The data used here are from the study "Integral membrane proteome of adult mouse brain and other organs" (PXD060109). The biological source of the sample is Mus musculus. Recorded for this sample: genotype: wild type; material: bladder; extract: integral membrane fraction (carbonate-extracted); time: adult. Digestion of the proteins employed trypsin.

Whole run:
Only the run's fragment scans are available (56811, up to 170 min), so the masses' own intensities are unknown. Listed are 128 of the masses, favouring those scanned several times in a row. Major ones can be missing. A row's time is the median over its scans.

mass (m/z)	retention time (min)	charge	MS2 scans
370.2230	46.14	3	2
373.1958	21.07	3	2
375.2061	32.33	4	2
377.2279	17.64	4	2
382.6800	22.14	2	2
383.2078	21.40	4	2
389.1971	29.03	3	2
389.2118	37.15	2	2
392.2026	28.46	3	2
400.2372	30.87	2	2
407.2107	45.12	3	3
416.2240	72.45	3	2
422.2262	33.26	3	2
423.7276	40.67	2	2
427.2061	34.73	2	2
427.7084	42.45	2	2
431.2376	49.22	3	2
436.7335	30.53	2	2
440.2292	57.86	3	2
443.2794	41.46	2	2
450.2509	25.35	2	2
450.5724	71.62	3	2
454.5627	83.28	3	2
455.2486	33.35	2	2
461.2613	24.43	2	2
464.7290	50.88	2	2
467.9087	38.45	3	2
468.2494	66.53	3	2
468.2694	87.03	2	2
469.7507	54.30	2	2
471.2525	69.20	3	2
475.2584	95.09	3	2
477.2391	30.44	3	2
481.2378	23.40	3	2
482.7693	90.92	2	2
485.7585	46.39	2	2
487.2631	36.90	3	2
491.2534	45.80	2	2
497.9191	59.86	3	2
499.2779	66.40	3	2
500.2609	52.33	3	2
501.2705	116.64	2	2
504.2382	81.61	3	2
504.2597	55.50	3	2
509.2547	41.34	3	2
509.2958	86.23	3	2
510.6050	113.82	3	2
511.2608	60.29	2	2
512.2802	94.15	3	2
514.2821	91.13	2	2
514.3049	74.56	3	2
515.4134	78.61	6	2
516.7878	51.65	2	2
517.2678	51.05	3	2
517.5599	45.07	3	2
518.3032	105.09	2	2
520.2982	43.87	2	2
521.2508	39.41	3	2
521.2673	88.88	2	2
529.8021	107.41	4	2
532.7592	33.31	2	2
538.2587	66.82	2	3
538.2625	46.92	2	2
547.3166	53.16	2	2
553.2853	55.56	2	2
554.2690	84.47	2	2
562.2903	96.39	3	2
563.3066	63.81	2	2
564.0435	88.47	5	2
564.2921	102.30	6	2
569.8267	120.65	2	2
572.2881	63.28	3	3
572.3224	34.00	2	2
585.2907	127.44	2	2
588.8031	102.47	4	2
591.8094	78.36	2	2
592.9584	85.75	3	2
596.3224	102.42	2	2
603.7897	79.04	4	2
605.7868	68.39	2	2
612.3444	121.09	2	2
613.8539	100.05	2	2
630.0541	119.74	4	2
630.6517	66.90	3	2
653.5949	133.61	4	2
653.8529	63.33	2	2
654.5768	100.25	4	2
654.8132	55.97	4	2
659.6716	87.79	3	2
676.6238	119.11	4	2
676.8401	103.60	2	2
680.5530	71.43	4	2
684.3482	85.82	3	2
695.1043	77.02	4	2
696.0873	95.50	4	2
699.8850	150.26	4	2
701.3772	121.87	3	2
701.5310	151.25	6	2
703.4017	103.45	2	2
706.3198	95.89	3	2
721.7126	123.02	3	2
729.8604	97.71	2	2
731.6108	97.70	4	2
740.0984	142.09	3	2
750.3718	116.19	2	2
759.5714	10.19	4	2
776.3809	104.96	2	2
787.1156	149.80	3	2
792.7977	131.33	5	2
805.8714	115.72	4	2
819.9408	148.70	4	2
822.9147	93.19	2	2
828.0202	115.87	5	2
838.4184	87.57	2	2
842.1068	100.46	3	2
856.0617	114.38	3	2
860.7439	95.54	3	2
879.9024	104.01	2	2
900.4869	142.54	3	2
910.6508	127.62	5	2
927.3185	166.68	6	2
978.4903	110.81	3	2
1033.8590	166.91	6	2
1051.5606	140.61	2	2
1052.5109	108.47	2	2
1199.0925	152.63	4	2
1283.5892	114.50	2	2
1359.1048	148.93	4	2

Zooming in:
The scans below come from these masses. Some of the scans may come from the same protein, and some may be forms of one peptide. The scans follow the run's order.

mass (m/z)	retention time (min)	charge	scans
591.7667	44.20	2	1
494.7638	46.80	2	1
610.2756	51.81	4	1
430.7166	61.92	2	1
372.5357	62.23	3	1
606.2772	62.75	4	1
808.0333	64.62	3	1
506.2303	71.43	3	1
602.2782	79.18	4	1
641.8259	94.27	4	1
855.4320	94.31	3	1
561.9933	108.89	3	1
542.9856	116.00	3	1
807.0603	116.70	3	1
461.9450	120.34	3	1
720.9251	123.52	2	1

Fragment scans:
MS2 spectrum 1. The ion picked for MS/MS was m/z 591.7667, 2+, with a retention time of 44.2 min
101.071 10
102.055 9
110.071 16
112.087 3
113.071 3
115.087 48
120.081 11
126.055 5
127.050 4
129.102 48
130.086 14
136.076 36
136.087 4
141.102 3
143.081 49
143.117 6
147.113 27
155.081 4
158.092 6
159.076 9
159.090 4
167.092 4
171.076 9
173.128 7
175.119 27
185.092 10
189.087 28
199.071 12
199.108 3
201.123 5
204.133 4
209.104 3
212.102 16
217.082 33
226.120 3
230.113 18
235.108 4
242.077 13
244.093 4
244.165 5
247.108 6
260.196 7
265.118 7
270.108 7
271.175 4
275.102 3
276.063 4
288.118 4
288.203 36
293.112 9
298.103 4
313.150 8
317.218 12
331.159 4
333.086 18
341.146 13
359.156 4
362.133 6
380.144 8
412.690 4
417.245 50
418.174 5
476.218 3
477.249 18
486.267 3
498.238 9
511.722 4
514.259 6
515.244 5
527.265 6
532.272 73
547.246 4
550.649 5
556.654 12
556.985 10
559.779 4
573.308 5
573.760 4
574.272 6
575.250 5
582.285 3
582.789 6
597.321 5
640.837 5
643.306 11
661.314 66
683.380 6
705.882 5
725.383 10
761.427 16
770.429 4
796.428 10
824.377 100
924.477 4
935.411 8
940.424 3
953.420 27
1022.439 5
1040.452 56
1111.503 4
Proposed peptide: AASEYEN(deam)EIR
Confidence: confident
Labelled peaks:
102.055  E immonium
112.087  R-NH3 immonium
115.087  a2
136.076  Y immonium
143.081  b2
158.092  y1-NH3
159.076  int(AS)
175.119  y1
189.087  int(SE-CO)
199.071  int(SE-H2O)
212.102  b3-H2O
217.082  int(SE)
230.113  b3
265.118  int(EY-CO)
270.108  int(ASE-H2O)
271.175  y2-NH3
275.102  int(EY-H2O)
288.118  int(ASE)
288.203  y2
293.112  int(EY)
331.159  y5^2
341.146  b4-H2O
359.156  b4
362.133  int(SEY-H2O)
380.144  int(SEY)
412.690  y6^2
417.245  y3
511.722  y8-H2O^2
514.259  y4-H2O
515.244  y4-NH3
532.272  y4
547.246  y9-H2O^2
643.306  y5-H2O
661.314  y5
824.377  y6
935.411  y7-H2O
953.420  y7
1022.439  y8-H2O
1040.452  y8

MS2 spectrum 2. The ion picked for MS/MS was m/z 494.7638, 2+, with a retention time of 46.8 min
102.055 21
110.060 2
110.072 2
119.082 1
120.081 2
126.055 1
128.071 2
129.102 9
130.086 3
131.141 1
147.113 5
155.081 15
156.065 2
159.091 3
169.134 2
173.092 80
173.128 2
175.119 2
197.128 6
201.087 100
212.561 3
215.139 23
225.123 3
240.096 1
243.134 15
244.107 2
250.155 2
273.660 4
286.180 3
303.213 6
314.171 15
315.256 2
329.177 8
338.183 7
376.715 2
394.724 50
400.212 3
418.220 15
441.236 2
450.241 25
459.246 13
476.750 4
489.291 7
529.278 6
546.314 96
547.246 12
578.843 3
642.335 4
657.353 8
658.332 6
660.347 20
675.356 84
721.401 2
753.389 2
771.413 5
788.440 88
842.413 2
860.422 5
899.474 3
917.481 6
Proposed peptide: AELEGWRK
Confidence: confident
Labelled peaks:
102.055  E immonium
129.102  y1-H2O
130.086  y1-NH3
147.113  y1
159.091  W immonium
173.092  a2
201.087  b2
215.139  int(EL-CO)
225.123  int(EL-H2O)
243.134  int(EL)
244.107  int(GW)
273.660  y4^2
303.213  y2
314.171  b3
329.177  y5-H2O^2
338.183  y5^2
394.724  y6^2
450.241  y7-H2O^2
459.246  y7^2
489.291  y3
546.314  y4
657.353  y5-H2O
658.332  y5-NH3
675.356  y5
771.413  y6-NH3
788.440  y6
842.413  b7
899.474  y7-H2O
917.481  y7

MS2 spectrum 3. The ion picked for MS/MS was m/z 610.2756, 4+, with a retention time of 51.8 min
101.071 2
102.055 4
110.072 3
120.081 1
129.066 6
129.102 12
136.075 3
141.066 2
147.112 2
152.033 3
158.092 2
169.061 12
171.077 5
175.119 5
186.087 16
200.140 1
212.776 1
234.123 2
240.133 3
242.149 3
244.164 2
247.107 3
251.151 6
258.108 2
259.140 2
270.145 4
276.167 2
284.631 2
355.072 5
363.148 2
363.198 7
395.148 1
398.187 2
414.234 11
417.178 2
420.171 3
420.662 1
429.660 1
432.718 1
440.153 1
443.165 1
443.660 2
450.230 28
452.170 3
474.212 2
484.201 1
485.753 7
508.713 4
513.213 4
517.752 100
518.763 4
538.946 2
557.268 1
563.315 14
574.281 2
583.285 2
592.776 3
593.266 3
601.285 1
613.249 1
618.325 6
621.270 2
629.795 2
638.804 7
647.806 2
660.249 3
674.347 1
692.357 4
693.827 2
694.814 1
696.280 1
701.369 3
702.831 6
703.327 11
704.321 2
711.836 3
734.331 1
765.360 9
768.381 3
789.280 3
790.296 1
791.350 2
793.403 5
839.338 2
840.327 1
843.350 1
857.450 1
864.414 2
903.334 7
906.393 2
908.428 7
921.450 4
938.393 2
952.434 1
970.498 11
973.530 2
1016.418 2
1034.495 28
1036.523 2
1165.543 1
Proposed peptide: LHM(ox)DM(ox)ENLQEEKDTEISSTR
Confidence: confident
Labelled peaks:
101.071  Q immonium
102.055  E immonium
110.072  H immonium
158.092  y1-NH3
175.119  y1
251.151  b2
259.140  y2-NH3
276.167  y2
363.198  y3
395.148  b6^2
398.187  b3
443.165  b7-H2O^2
443.660  b7-NH3^2
450.230  y4
452.170  b7^2
508.713  b8^2
513.213  b4
518.763  y9^2
563.315  y5
574.281  y10-H2O^2
583.285  y10^2
638.804  y11-H2O^2
647.806  y11^2
660.249  b5
674.347  y6-H2O
692.357  y6
702.831  y12-H2O^2
703.327  y12-NH3^2
711.836  y12^2
768.381  y13^2
789.280  b6
793.403  y7
839.338  b7-CH4SO
903.334  b7
908.428  y8
938.393  b15^2
1016.418  b8
1036.523  y9

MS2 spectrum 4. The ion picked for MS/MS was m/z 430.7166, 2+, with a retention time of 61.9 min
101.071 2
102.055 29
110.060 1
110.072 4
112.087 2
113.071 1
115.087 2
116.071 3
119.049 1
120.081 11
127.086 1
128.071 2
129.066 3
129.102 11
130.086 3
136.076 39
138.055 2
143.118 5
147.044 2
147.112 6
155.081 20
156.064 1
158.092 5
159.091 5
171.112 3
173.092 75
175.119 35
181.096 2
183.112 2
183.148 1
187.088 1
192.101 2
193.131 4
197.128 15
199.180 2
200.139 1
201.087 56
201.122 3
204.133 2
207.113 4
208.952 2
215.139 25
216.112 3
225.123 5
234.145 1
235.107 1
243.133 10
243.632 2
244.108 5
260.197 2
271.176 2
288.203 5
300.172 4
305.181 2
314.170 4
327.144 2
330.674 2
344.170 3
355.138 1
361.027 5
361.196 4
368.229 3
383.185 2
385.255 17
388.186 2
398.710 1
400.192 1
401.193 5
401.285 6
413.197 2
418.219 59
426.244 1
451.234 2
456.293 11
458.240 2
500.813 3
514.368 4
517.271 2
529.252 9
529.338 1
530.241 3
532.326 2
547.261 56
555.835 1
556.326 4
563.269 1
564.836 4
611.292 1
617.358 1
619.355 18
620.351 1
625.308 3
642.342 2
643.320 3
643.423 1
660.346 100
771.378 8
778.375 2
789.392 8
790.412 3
Compared with scan 2, the neutral mass is about 128.09 Da lighter. The peaks in common include scan 2's b2 and b3. Moved by the same mass: scan 2's y2 to 175.119 (y1 here), y3 to 361.196 (y2 here), y4 to 418.219 (y3 here), y5 to 547.261 (y4 here), y6 to 660.346 (y5 here).
Proposed peptide: AELEGWR
Confidence: confident
Labelled peaks:
102.055  E immonium
112.087  R-NH3 immonium
158.092  y1-NH3
159.091  W immonium
173.092  a2
175.119  y1
201.087  b2
215.139  int(EL-CO)
216.112  int(GW-CO)
225.123  int(EL-H2O)
243.133  int(EL)
244.108  int(GW)
314.170  b3
330.674  y5^2
344.170  y2-NH3
361.196  y2
401.193  y3-NH3
418.219  y3
529.252  y4-H2O
547.261  y4
643.320  y5-NH3
660.346  y5
771.378  y6-H2O
789.392  y6

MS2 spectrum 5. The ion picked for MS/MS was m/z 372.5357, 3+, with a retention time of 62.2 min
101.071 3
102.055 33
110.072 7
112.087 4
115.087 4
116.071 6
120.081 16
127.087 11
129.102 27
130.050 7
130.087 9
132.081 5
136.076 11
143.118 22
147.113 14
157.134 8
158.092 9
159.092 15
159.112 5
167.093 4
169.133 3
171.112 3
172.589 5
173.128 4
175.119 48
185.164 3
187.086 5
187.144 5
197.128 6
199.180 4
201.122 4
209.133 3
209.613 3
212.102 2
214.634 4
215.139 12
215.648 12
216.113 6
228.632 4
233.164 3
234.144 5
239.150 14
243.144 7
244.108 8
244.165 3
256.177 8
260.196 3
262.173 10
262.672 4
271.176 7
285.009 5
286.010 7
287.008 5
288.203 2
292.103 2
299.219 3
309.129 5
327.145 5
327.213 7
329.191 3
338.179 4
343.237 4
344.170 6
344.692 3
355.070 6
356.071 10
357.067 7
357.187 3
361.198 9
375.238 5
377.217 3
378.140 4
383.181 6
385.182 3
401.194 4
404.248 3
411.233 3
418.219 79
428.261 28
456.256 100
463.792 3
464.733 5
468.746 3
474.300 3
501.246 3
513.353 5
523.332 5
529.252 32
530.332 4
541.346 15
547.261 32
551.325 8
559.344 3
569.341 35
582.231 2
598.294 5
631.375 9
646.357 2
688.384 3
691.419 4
Against scan 4, the neutral mass is about 255.17 Da heavier. Recurring here: scan 4's y1, y2, y3 and y4. Shifted by that mass: scan 4's b2 to 456.256 (b4 here), b3 to 569.341 (b5 here).
Proposed peptide: VRAELEGWR
Confidence: confident
Labelled peaks:
102.055  E immonium
112.087  R-NH3 immonium
120.081  b2-NH3^2
158.092  y1-NH3
159.092  W immonium
172.589  y2-NH3^2
175.119  y1
209.613  y3^2
216.113  int(GW-CO)
228.632  b4^2
239.150  b2-NH3
244.108  int(GW)
256.177  b2
299.219  a3
327.213  b3
344.170  y2-NH3
357.187  int(RAE)
361.198  y2
401.194  y3-NH3
418.219  y3
428.261  a4
456.256  b4
529.252  y4-H2O
541.346  a5
547.261  y4
551.325  b5-H2O
569.341  b5

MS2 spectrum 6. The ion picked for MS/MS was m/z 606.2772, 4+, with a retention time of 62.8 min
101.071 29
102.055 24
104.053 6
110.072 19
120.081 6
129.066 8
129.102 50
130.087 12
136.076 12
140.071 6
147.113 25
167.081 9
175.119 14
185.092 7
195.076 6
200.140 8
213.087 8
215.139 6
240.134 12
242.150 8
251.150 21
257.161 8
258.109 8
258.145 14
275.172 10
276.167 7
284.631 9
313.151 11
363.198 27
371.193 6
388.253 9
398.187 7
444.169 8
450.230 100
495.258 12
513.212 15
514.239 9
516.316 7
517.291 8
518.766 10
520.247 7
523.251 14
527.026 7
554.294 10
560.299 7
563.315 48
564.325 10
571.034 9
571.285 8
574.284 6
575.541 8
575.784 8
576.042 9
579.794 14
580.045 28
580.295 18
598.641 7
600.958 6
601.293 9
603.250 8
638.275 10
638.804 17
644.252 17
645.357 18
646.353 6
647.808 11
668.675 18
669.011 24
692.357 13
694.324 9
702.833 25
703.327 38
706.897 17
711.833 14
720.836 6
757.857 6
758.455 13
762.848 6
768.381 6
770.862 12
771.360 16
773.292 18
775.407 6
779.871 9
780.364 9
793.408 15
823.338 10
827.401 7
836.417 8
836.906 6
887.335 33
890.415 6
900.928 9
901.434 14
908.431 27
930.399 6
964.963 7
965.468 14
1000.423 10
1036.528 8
Relative to scan 3, the neutral mass is about 15.99 Da lighter. The peaks in common include scan 3's y6, y7, y8, y9, y9^2, y11^2, y12^2 and y13^2. Shifted by that mass, divided by the ion's charge: scan 3's b5 to 644.252, b6 to 773.292, b7 to 887.335, b7^2 to 444.169, b8 to 1000.423.
Proposed peptide: LHM(ox)DMENLQEEKDTEISSTR
Confidence: confident
Labelled peaks:
101.071  Q immonium
102.055  E immonium
104.053  M immonium
110.072  H immonium
175.119  y1
240.134  int(EK-H2O)
242.150  int(LQ)
251.150  b2
258.109  int(QE)
258.145  int(EK)
276.167  y2
363.198  y3
371.193  int(LQE)
398.187  b3
444.169  b7^2
450.230  y4
513.212  b4
518.766  y9^2
563.315  y5
574.284  y10-H2O^2
638.804  y11-H2O^2
644.252  b5
647.808  y11^2
692.357  y6
702.833  y12-H2O^2
703.327  y12-NH3^2
711.833  y12^2
768.381  y13^2
773.292  b6
793.408  y7
823.338  b7-CH4SO
887.335  b7
890.415  y8-H2O
908.431  y8
930.399  b15^2
1000.423  b8
1036.528  y9

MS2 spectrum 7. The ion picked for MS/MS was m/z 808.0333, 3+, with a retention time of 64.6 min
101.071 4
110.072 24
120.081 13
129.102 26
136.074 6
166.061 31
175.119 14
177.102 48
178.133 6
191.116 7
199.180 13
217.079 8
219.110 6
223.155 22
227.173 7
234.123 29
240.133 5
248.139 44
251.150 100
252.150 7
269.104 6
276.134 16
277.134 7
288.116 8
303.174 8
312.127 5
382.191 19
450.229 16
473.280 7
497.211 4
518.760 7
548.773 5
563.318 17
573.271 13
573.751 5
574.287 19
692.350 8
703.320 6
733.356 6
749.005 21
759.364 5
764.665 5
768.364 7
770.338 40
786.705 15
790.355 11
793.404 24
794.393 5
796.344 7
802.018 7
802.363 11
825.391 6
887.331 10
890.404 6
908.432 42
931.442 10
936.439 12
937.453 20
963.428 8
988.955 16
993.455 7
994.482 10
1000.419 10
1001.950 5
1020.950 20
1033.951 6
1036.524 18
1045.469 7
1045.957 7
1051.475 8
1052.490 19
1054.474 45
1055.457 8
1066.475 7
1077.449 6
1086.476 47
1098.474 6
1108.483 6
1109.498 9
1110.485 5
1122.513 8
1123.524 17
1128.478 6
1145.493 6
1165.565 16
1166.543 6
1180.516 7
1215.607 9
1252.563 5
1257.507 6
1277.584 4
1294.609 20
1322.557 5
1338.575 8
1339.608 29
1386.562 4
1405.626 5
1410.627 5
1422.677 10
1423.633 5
Same neutral mass as scan 6, in a different charge state, but 2 min later. A modification may sit on another residue here, which would move the fragments between the two sites. Recurring here: scan 6's y1, y4, y5, y6, y7, y8, y9 and y9^2.
Proposed peptide: LHMDM(ox)ENLQEEKDTEISSTR
Confidence: confident
Labelled peaks:
101.071  Q immonium
110.072  H immonium
175.119  y1
217.079  int(DT)
223.155  a2
251.150  b2
269.104  int(HM)
382.191  b3
450.229  y4
497.211  b4
518.760  y9^2
563.318  y5
574.287  y10-H2O^2
692.350  y6
703.320  y12-NH3^2
759.364  y13-H2O^2
770.338  y19^3
793.404  y7
802.018  parent-H2O^3
802.363  parent-NH3^3
825.391  y14^2
887.331  b7
890.404  y8-H2O
908.432  y8
931.442  y16-CH4SO^2
963.428  y16^2
988.955  y17-CH4SO^2
1000.419  b8
1020.950  y17^2
1036.524  y9
1054.474  y18-CH4SO^2
1077.449  y18-H2O^2
1086.476  y18^2
1110.485  b9-H2O
1128.478  b9
1165.565  y10
1257.507  b10
1277.584  y11-NH3
1294.609  y11
1322.557  b11-CH4SO
1386.562  b11
1405.626  y12-NH3
1422.677  y12

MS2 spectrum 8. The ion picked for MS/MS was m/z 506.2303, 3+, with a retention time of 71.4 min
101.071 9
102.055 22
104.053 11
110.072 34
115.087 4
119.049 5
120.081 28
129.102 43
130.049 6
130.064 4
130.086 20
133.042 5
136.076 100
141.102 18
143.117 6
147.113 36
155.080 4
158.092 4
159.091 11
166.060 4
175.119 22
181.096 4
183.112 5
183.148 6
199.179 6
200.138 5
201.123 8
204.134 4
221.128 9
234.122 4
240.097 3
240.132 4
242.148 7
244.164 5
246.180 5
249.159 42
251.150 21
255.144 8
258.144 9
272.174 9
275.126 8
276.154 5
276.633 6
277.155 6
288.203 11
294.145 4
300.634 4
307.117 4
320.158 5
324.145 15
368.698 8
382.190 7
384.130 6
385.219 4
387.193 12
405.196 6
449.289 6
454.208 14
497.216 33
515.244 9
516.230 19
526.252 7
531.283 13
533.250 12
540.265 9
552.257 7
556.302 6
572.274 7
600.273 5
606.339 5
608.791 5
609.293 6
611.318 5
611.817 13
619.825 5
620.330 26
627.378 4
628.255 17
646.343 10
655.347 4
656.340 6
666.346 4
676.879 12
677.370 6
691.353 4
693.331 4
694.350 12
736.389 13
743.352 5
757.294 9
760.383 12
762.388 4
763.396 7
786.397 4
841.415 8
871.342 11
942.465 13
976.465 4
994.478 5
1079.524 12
Compared with scan 7, the neutral mass is about 905.41 Da lighter. Recurring here: that scan's b2, b3 and b4.
Proposed peptide: LHMDMENLQEEK
Confidence: confident
Labelled peaks:
101.071  Q immonium
102.055  E immonium
104.053  M immonium
110.072  H immonium
129.102  y1-H2O
130.086  y1-NH3
147.113  y1
251.150  b2
258.144  y2-H2O
276.154  y2
382.190  b3
384.130  int(HMD)
387.193  y3-H2O
405.196  y3
497.216  b4
515.244  y4-H2O
516.230  y4-NH3
533.250  y4
628.255  b5
646.343  y5
743.352  y6-NH3
757.294  b6
760.383  y6
871.342  b7

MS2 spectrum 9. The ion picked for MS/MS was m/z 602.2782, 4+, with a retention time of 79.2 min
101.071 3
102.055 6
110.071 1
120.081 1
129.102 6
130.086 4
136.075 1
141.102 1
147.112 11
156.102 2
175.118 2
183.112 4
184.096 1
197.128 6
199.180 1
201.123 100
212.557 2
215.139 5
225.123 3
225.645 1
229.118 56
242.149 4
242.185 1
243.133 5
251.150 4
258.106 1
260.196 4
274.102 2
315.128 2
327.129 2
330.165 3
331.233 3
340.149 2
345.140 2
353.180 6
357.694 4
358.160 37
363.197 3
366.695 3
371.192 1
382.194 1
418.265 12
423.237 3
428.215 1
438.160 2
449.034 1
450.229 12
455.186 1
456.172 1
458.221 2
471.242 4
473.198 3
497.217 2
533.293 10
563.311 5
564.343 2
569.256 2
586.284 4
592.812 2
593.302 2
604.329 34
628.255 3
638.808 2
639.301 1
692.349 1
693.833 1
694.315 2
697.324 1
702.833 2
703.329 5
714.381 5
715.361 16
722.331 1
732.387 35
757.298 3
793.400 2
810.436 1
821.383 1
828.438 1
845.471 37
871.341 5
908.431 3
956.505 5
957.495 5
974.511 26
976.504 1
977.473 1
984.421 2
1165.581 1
Compared with scan 7, this peptide measures about 15.99 Da lighter. Recurring here: that scan's b4, y1, y4, y5, y6, y7, y8 and y10. Moved by the same mass: scan 7's b7 to 871.341, b8 to 984.421.
Proposed peptide: LHMDMENLQEEKDTEISSTR
Confidence: probable
Labelled peaks:
101.071  Q immonium
102.055  E immonium
110.071  H immonium
175.118  y1
251.150  b2
363.197  y3
382.194  b3
450.229  y4
497.217  b4
563.311  y5
628.255  b5
638.808  y11-H2O^2
639.301  y11-NH3^2
692.349  y6
702.833  y12-H2O^2
703.329  y12-NH3^2
757.298  b6
793.400  y7
871.341  b7
908.431  y8
984.421  b8
1165.581  y10
Looks chimeric with: DLELQADSAIK (2+, m/z 601.82): y1 147.112, b2 229.118, y2 260.196, y3 331.233, b3 358.160, y4 418.265, b4 471.242, y5 533.293, y6 604.329, y7 732.387, y8 845.471, y9 974.511

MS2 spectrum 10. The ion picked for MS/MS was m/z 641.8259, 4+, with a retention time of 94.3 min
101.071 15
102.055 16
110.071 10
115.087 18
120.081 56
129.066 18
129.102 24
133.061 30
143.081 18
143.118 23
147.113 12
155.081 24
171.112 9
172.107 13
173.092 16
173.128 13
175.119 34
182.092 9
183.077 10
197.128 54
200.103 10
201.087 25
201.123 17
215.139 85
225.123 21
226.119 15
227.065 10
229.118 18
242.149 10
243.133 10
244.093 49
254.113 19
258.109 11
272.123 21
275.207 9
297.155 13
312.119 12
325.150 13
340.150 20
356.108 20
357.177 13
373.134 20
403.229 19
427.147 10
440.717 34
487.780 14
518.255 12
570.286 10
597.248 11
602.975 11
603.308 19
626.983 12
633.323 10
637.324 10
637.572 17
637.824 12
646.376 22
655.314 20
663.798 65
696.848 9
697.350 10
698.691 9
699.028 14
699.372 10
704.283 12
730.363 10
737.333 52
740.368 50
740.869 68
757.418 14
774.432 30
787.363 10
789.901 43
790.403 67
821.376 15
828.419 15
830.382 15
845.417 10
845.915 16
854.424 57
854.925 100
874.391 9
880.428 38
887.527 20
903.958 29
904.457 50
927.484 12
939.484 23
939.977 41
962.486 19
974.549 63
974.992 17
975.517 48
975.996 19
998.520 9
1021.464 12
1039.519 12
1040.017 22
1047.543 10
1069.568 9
Proposed peptide: QAAAEAVSERDTDFVSLQEELKK
Confidence: probable
Labelled peaks:
101.071  a1
102.055  E immonium
120.081  F immonium
129.102  y1-H2O
147.113  y1
172.107  a2
182.092  b2-H2O
183.077  b2-NH3
200.103  b2
254.113  b3-NH3
272.123  int(AAE)
275.207  y2
325.150  b4-NH3
487.780  y8^2
637.324  parent-H2O^4
637.572  parent-NH3^4
637.824  parent-NH3^4 iso1
646.376  y5
663.798  b13-H2O^2
698.691  y18^3
699.028  y18^3 iso1
737.333  b14-H2O^2
774.432  y6
787.363  b15-NH3^2
830.382  b16-H2O^2
887.527  y7
962.486  y16^2
974.549  y8
1047.543  y18^2
Looks chimeric with: EIDQEAAVEVSQLRDPQHDLDR (4+, m/z 641.57): y1 175.119, b2 243.133, y3 403.229, y4 518.255, y5 655.314, y7 880.428

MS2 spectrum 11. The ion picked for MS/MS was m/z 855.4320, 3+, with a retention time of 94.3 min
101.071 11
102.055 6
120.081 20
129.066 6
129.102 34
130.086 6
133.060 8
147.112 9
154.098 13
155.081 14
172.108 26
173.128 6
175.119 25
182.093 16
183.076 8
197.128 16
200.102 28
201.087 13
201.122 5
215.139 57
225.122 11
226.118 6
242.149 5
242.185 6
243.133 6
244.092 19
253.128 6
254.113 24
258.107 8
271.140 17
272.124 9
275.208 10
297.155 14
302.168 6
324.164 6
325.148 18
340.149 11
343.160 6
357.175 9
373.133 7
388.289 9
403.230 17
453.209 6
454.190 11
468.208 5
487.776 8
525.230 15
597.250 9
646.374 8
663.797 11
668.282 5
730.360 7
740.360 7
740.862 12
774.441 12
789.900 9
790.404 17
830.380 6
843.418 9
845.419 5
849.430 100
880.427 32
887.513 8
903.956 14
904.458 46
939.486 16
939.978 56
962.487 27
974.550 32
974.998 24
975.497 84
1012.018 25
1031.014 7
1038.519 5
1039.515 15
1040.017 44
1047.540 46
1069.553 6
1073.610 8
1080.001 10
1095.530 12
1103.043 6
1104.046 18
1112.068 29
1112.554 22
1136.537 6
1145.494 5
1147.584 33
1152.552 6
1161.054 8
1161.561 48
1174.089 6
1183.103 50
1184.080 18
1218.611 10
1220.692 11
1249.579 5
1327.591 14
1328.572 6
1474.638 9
Same neutral mass as scan 10, at another charge and at about the same time. The peaks in common include that scan's y2, y5, y6, y7, y8, y8^2, y16^2 and y18^2.
Proposed peptide: QAAAEAVSERDTDFVSLQEELKK
Confidence: confident
Labelled peaks:
101.071  a1
102.055  E immonium
120.081  F immonium
129.102  y1-H2O
130.086  y1-NH3
147.112  y1
172.108  a2
173.128  int(SL-CO)
182.093  b2-H2O
183.076  b2-NH3
200.102  b2
201.087  int(AE)
201.122  int(SL)
215.139  int(EL-CO)
225.122  int(EL-H2O)
242.149  int(LQ)
242.185  int(LK)
243.133  int(EL)
253.128  b3-H2O
254.113  b3-NH3
258.107  int(QE)
271.140  b3
272.124  int(AAE)
275.208  y2
324.164  b4-H2O
325.148  b4-NH3
343.160  int(AAAE)
388.289  y3
453.209  b5-H2O
454.190  b5-NH3
487.776  y8^2
525.230  b6-NH3
646.374  y5
663.797  b13-H2O^2
774.441  y6
830.380  b16-H2O^2
849.430  parent-H2O^3
887.513  y7
962.487  y16^2
974.550  y8
1012.018  y17^2
1038.519  y18-H2O^2
1047.540  y18^2
1073.610  y9
1080.001  b20-H2O^2
1103.043  y19-H2O^2
1112.068  y19^2
1136.537  b21-H2O^2
1147.584  y20^2
1174.089  y21-H2O^2
1183.103  y21^2
1218.611  y22^2
1220.692  y10
1327.591  b13-NH3
1474.638  b14-NH3

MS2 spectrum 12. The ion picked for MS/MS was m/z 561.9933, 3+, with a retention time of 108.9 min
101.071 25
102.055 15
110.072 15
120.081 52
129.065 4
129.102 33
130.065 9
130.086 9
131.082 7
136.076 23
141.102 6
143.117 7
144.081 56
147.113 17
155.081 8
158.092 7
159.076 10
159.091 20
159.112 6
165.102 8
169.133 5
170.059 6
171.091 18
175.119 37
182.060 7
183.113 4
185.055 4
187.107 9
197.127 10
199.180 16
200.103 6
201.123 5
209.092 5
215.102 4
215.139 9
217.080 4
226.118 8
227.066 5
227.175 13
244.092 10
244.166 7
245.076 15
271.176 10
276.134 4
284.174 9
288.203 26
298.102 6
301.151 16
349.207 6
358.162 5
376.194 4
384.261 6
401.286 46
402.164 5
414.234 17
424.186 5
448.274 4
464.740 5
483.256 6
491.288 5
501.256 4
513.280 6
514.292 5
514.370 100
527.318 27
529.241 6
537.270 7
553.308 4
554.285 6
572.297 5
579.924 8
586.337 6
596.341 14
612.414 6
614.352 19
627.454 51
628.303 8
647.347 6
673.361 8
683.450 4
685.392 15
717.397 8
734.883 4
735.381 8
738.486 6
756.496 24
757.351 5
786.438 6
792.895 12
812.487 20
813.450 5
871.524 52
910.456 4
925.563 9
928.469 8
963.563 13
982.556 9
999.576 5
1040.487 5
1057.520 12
Proposed peptide: (cam)-DKLLSAQDEILLLR
Confidence: possible
Other candidates: DK(cam)LLSAQDEILLLR (unlikely); D(cam)KLLSAQDEILLLR (unlikely)
Positional isomers that this scan does not fully resolve.
Labelled peaks for the first candidate:
101.071  Q immonium
102.055  E immonium
131.082  int(SA-CO)
158.092  y1-NH3
159.076  int(SA)
175.119  y1
183.113  int(LS-H2O)
199.180  int(LL-CO)
200.103  int(AQ)
201.123  int(LS)
217.080  int(DE-CO)
227.066  int(DE-H2O)
227.175  int(LL)
244.092  int(QD)
245.076  int(DE)
271.176  y2-NH3
288.203  y2
301.151  b2
358.162  int(DEI)
384.261  y3-NH3
401.286  y3
402.164  int(SAQD)
414.234  b3
464.740  b8^2
491.288  y8-H2O^2
514.370  y4
527.318  b4
596.341  b5-H2O
614.352  b5
627.454  y5
685.392  b6
738.486  y6-H2O
756.496  y6
813.450  b7
871.524  y7
910.456  b8-H2O
928.469  b8
982.556  y8-NH3
999.576  y8
1040.487  b9-NH3
1057.520  b9

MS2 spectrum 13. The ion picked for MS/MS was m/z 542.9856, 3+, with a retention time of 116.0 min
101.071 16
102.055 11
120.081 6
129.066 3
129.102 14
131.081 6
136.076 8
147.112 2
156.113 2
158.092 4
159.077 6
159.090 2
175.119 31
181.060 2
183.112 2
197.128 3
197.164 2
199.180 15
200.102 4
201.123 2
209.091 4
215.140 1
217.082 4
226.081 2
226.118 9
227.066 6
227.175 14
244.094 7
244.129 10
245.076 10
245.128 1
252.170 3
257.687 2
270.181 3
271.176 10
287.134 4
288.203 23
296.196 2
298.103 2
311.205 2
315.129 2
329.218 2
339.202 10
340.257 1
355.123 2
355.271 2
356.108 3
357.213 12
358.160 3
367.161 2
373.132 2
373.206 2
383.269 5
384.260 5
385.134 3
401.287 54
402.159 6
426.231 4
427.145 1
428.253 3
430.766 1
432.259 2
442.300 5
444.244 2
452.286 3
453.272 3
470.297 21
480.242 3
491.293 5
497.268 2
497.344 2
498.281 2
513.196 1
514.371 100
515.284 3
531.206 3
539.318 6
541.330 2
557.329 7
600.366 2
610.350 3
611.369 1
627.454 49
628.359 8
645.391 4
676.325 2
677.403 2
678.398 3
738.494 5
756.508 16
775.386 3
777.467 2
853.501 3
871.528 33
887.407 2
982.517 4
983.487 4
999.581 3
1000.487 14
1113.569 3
Proposed peptide: DKLLSAQDEILLLR
Confidence: confident
Labelled peaks:
101.071  Q immonium
102.055  E immonium
131.081  int(SA-CO)
158.092  y1-NH3
159.077  int(SA)
175.119  y1
183.112  int(LS-H2O)
199.180  int(LL-CO)
200.102  int(AQ)
201.123  int(LS)
217.082  int(DE-CO)
226.118  b2-H2O
227.066  int(DE-H2O)
227.175  int(LL)
244.094  int(QD)
244.129  b2
245.076  int(DE)
257.687  y4^2
271.176  y2-NH3
287.134  int(SAQ)
288.203  y2
315.129  int(AQD)
329.218  a3
339.202  b3-H2O
340.257  int(ILL)
355.271  int(KLL)
357.213  b3
358.160  int(DEI)
384.260  y3-NH3
401.287  y3
402.159  int(SAQD)
442.300  a4
452.286  b4-H2O
453.272  b4-NH3
470.297  b4
491.293  y8-H2O^2
497.344  y4-NH3
514.371  y4
539.318  b5-H2O
557.329  b5
600.366  a6
610.350  b6-H2O
627.454  y5
628.359  b6
738.494  y6-H2O
871.528  y7
999.581  y8
1000.487  b9
1113.569  b10

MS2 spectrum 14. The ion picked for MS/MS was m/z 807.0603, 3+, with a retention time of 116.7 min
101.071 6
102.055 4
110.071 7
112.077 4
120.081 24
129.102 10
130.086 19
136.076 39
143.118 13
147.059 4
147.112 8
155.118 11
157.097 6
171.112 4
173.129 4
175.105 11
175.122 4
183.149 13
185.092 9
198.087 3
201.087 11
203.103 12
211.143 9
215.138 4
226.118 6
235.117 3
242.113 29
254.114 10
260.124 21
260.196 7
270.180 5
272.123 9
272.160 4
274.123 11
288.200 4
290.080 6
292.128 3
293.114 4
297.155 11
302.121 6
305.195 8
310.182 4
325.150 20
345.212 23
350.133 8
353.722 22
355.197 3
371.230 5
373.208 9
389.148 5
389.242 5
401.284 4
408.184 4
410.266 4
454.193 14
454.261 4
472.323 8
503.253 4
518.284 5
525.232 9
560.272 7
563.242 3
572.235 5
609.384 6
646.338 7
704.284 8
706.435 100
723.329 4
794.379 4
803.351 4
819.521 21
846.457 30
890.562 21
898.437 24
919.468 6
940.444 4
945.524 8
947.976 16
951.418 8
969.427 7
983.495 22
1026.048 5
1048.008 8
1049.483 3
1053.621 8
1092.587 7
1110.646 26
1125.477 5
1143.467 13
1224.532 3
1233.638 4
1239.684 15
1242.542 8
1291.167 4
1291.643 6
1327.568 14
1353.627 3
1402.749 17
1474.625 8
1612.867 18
Proposed peptide: (pyro)-QAAAEAVSERDTDFVSLQEELK
Confidence: confident
Labelled peaks:
101.071  Q immonium
102.055  E immonium
120.081  F immonium
129.102  y1-H2O
130.086  y1-NH3
147.112  y1
226.118  a3
254.114  b3
260.196  y2
272.123  int(AAE)
297.155  a4
325.150  b4
371.230  y3-H2O
389.242  y3
454.193  b5
518.284  y4
525.232  b6
646.338  y5
846.457  y7
898.437  y15^2
945.524  y8
947.976  y16^2
983.495  y17^2
1048.008  y18^2
1092.587  y9
1291.643  y11-NH3
1327.568  b13
1474.625  b14

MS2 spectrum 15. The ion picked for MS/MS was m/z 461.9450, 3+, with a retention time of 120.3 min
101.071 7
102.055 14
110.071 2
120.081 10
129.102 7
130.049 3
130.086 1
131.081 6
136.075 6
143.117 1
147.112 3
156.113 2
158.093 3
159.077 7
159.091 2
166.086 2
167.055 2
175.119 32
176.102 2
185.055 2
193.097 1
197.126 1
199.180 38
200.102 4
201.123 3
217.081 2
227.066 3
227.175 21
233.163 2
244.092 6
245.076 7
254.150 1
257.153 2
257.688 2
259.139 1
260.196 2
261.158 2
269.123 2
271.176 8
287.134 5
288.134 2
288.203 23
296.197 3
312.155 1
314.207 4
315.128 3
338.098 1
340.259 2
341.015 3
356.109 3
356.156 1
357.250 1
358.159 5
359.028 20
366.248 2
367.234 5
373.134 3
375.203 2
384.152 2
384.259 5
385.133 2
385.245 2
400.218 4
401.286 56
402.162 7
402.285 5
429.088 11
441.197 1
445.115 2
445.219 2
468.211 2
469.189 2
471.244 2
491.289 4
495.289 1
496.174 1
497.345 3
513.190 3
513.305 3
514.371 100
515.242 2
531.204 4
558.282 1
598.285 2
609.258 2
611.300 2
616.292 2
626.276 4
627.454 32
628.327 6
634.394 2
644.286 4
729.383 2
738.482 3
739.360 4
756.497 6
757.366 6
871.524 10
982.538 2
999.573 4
Relative to scan 13, the neutral mass is about 243.12 Da lighter. The peaks in common include scan 13's y1, y2, y3, y4, y4^2, y5, y7 and y8. Shifted by that mass: scan 13's b4 to 227.175 (b2 here), b5 to 314.207 (b3 here), b6 to 385.245 (b4 here), b9 to 757.366 (b7 here).
Proposed peptide: LLSAQDEILLLR
Confidence: confident
Labelled peaks:
101.071  Q immonium
102.055  E immonium
131.081  int(SA-CO)
158.093  y1-NH3
159.077  int(SA)
175.119  y1
199.180  a2
200.102  int(AQ)
201.123  int(LS)
217.081  int(DE-CO)
227.066  int(DE-H2O)
227.175  b2
244.092  int(QD)
245.076  int(DE)
257.688  y4^2
269.123  int(SAQ-H2O)
271.176  y2-NH3
287.134  int(SAQ)
288.203  y2
296.197  b3-H2O
314.207  b3
315.128  int(AQD)
340.259  int(ILL)
357.250  a4
358.159  int(DEI)
367.234  b4-H2O
373.134  int(QDE)
384.259  y3-NH3
385.245  b4
400.218  int(LSAQ)
401.286  y3
402.162  int(SAQD)
471.244  int(DEIL)
491.289  y8-H2O^2
495.289  b5-H2O
497.345  y4-NH3
513.305  b5
514.371  y4
611.300  b6-NH3
627.454  y5
628.327  b6
738.482  y6-H2O
739.360  b7-H2O
756.497  y6
757.366  b7
871.524  y7
999.573  y8

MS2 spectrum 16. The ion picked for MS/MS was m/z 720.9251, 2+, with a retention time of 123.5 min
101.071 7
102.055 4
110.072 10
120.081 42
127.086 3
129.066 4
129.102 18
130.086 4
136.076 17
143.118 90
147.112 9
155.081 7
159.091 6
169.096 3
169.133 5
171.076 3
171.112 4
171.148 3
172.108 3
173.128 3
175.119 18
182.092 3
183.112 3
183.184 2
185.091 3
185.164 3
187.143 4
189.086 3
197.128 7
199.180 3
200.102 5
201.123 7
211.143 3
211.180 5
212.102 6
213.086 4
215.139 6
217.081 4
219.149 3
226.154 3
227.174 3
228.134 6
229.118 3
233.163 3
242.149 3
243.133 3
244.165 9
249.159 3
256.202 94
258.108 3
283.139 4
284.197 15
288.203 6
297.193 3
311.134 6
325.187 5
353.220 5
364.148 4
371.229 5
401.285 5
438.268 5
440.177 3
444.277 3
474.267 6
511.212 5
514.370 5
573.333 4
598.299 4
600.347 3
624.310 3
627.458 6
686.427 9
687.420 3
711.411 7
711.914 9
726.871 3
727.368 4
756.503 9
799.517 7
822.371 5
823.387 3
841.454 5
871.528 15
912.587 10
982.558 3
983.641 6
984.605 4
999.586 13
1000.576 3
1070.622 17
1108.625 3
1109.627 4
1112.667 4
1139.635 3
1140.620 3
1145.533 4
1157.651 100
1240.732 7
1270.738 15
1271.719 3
Against scan 15, the neutral mass is about 57.02 Da heavier. The peaks in common include that scan's y1, y2, y3, y4, y5, y6, y7 and y8. Moved by the same mass: scan 15's b2 to 284.197, b3 to 371.229.
Proposed peptide: (cam)-LLSAQDEILLLR
Confidence: likely
Labelled peaks:
101.071  Q immonium
102.055  E immonium
143.118  a1
171.112  b1
172.108  int(AQ-CO)
173.128  int(LS-CO)
175.119  y1
183.112  int(LS-H2O)
199.180  int(IL-CO)
200.102  int(AQ)
201.123  int(LS)
215.139  int(EI-CO)
227.174  int(IL)
243.133  int(EI)
256.202  a2
284.197  b2
288.203  y2
353.220  b3-H2O
371.229  b3
401.285  y3
514.370  y4
627.458  y5
711.914  parent-H2O^2
756.503  y6
871.528  y7
982.558  y8-NH3
999.586  y8
1070.622  y9
1139.635  y10-H2O
1140.620  y10-NH3
1157.651  y10
1270.738  y11

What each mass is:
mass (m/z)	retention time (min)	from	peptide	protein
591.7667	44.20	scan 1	AASEYEN(deam)EIR	Slmap
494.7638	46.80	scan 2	AELEGWRK	Slmap
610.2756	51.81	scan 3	LHM(ox)DM(ox)ENLQEEKDTEISSTR	Slmap
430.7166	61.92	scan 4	AELEGWR	Slmap
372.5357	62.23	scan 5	VRAELEGWR	Slmap
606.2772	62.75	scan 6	LHM(ox)DMENLQEEKDTEISSTR	Slmap
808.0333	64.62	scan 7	LHMDM(ox)ENLQEEKDTEISSTR	Slmap
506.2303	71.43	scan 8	LHMDMENLQEEK	Slmap
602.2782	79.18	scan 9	LHMDMENLQEEKDTEISSTR	Slmap
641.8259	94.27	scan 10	QAAAEAVSERDTDFVSLQEELKK	Slmap
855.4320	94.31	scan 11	QAAAEAVSERDTDFVSLQEELKK	Slmap
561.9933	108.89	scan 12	(cam)-DKLLSAQDEILLLR (only a guess)	Slmap, if the peptide is right
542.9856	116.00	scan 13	DKLLSAQDEILLLR	Slmap
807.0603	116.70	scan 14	(pyro)-QAAAEAVSERDTDFVSLQEELK	Slmap
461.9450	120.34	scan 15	LLSAQDEILLLR	Slmap
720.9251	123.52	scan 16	(cam)-LLSAQDEILLLR (uncertain)	Slmap, if the peptide is right

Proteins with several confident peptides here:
- Scans 1, 2, 3, 4, 5, 6, 7, 8, 9, 10, 11, 13, 14 and 15: 10 peptides of Sarcolemmal membrane-associated protein (Slmap, Q3URD3). These scans cover residues 572-648 of its 845 residues. Scans 12 and 16 may belong here too.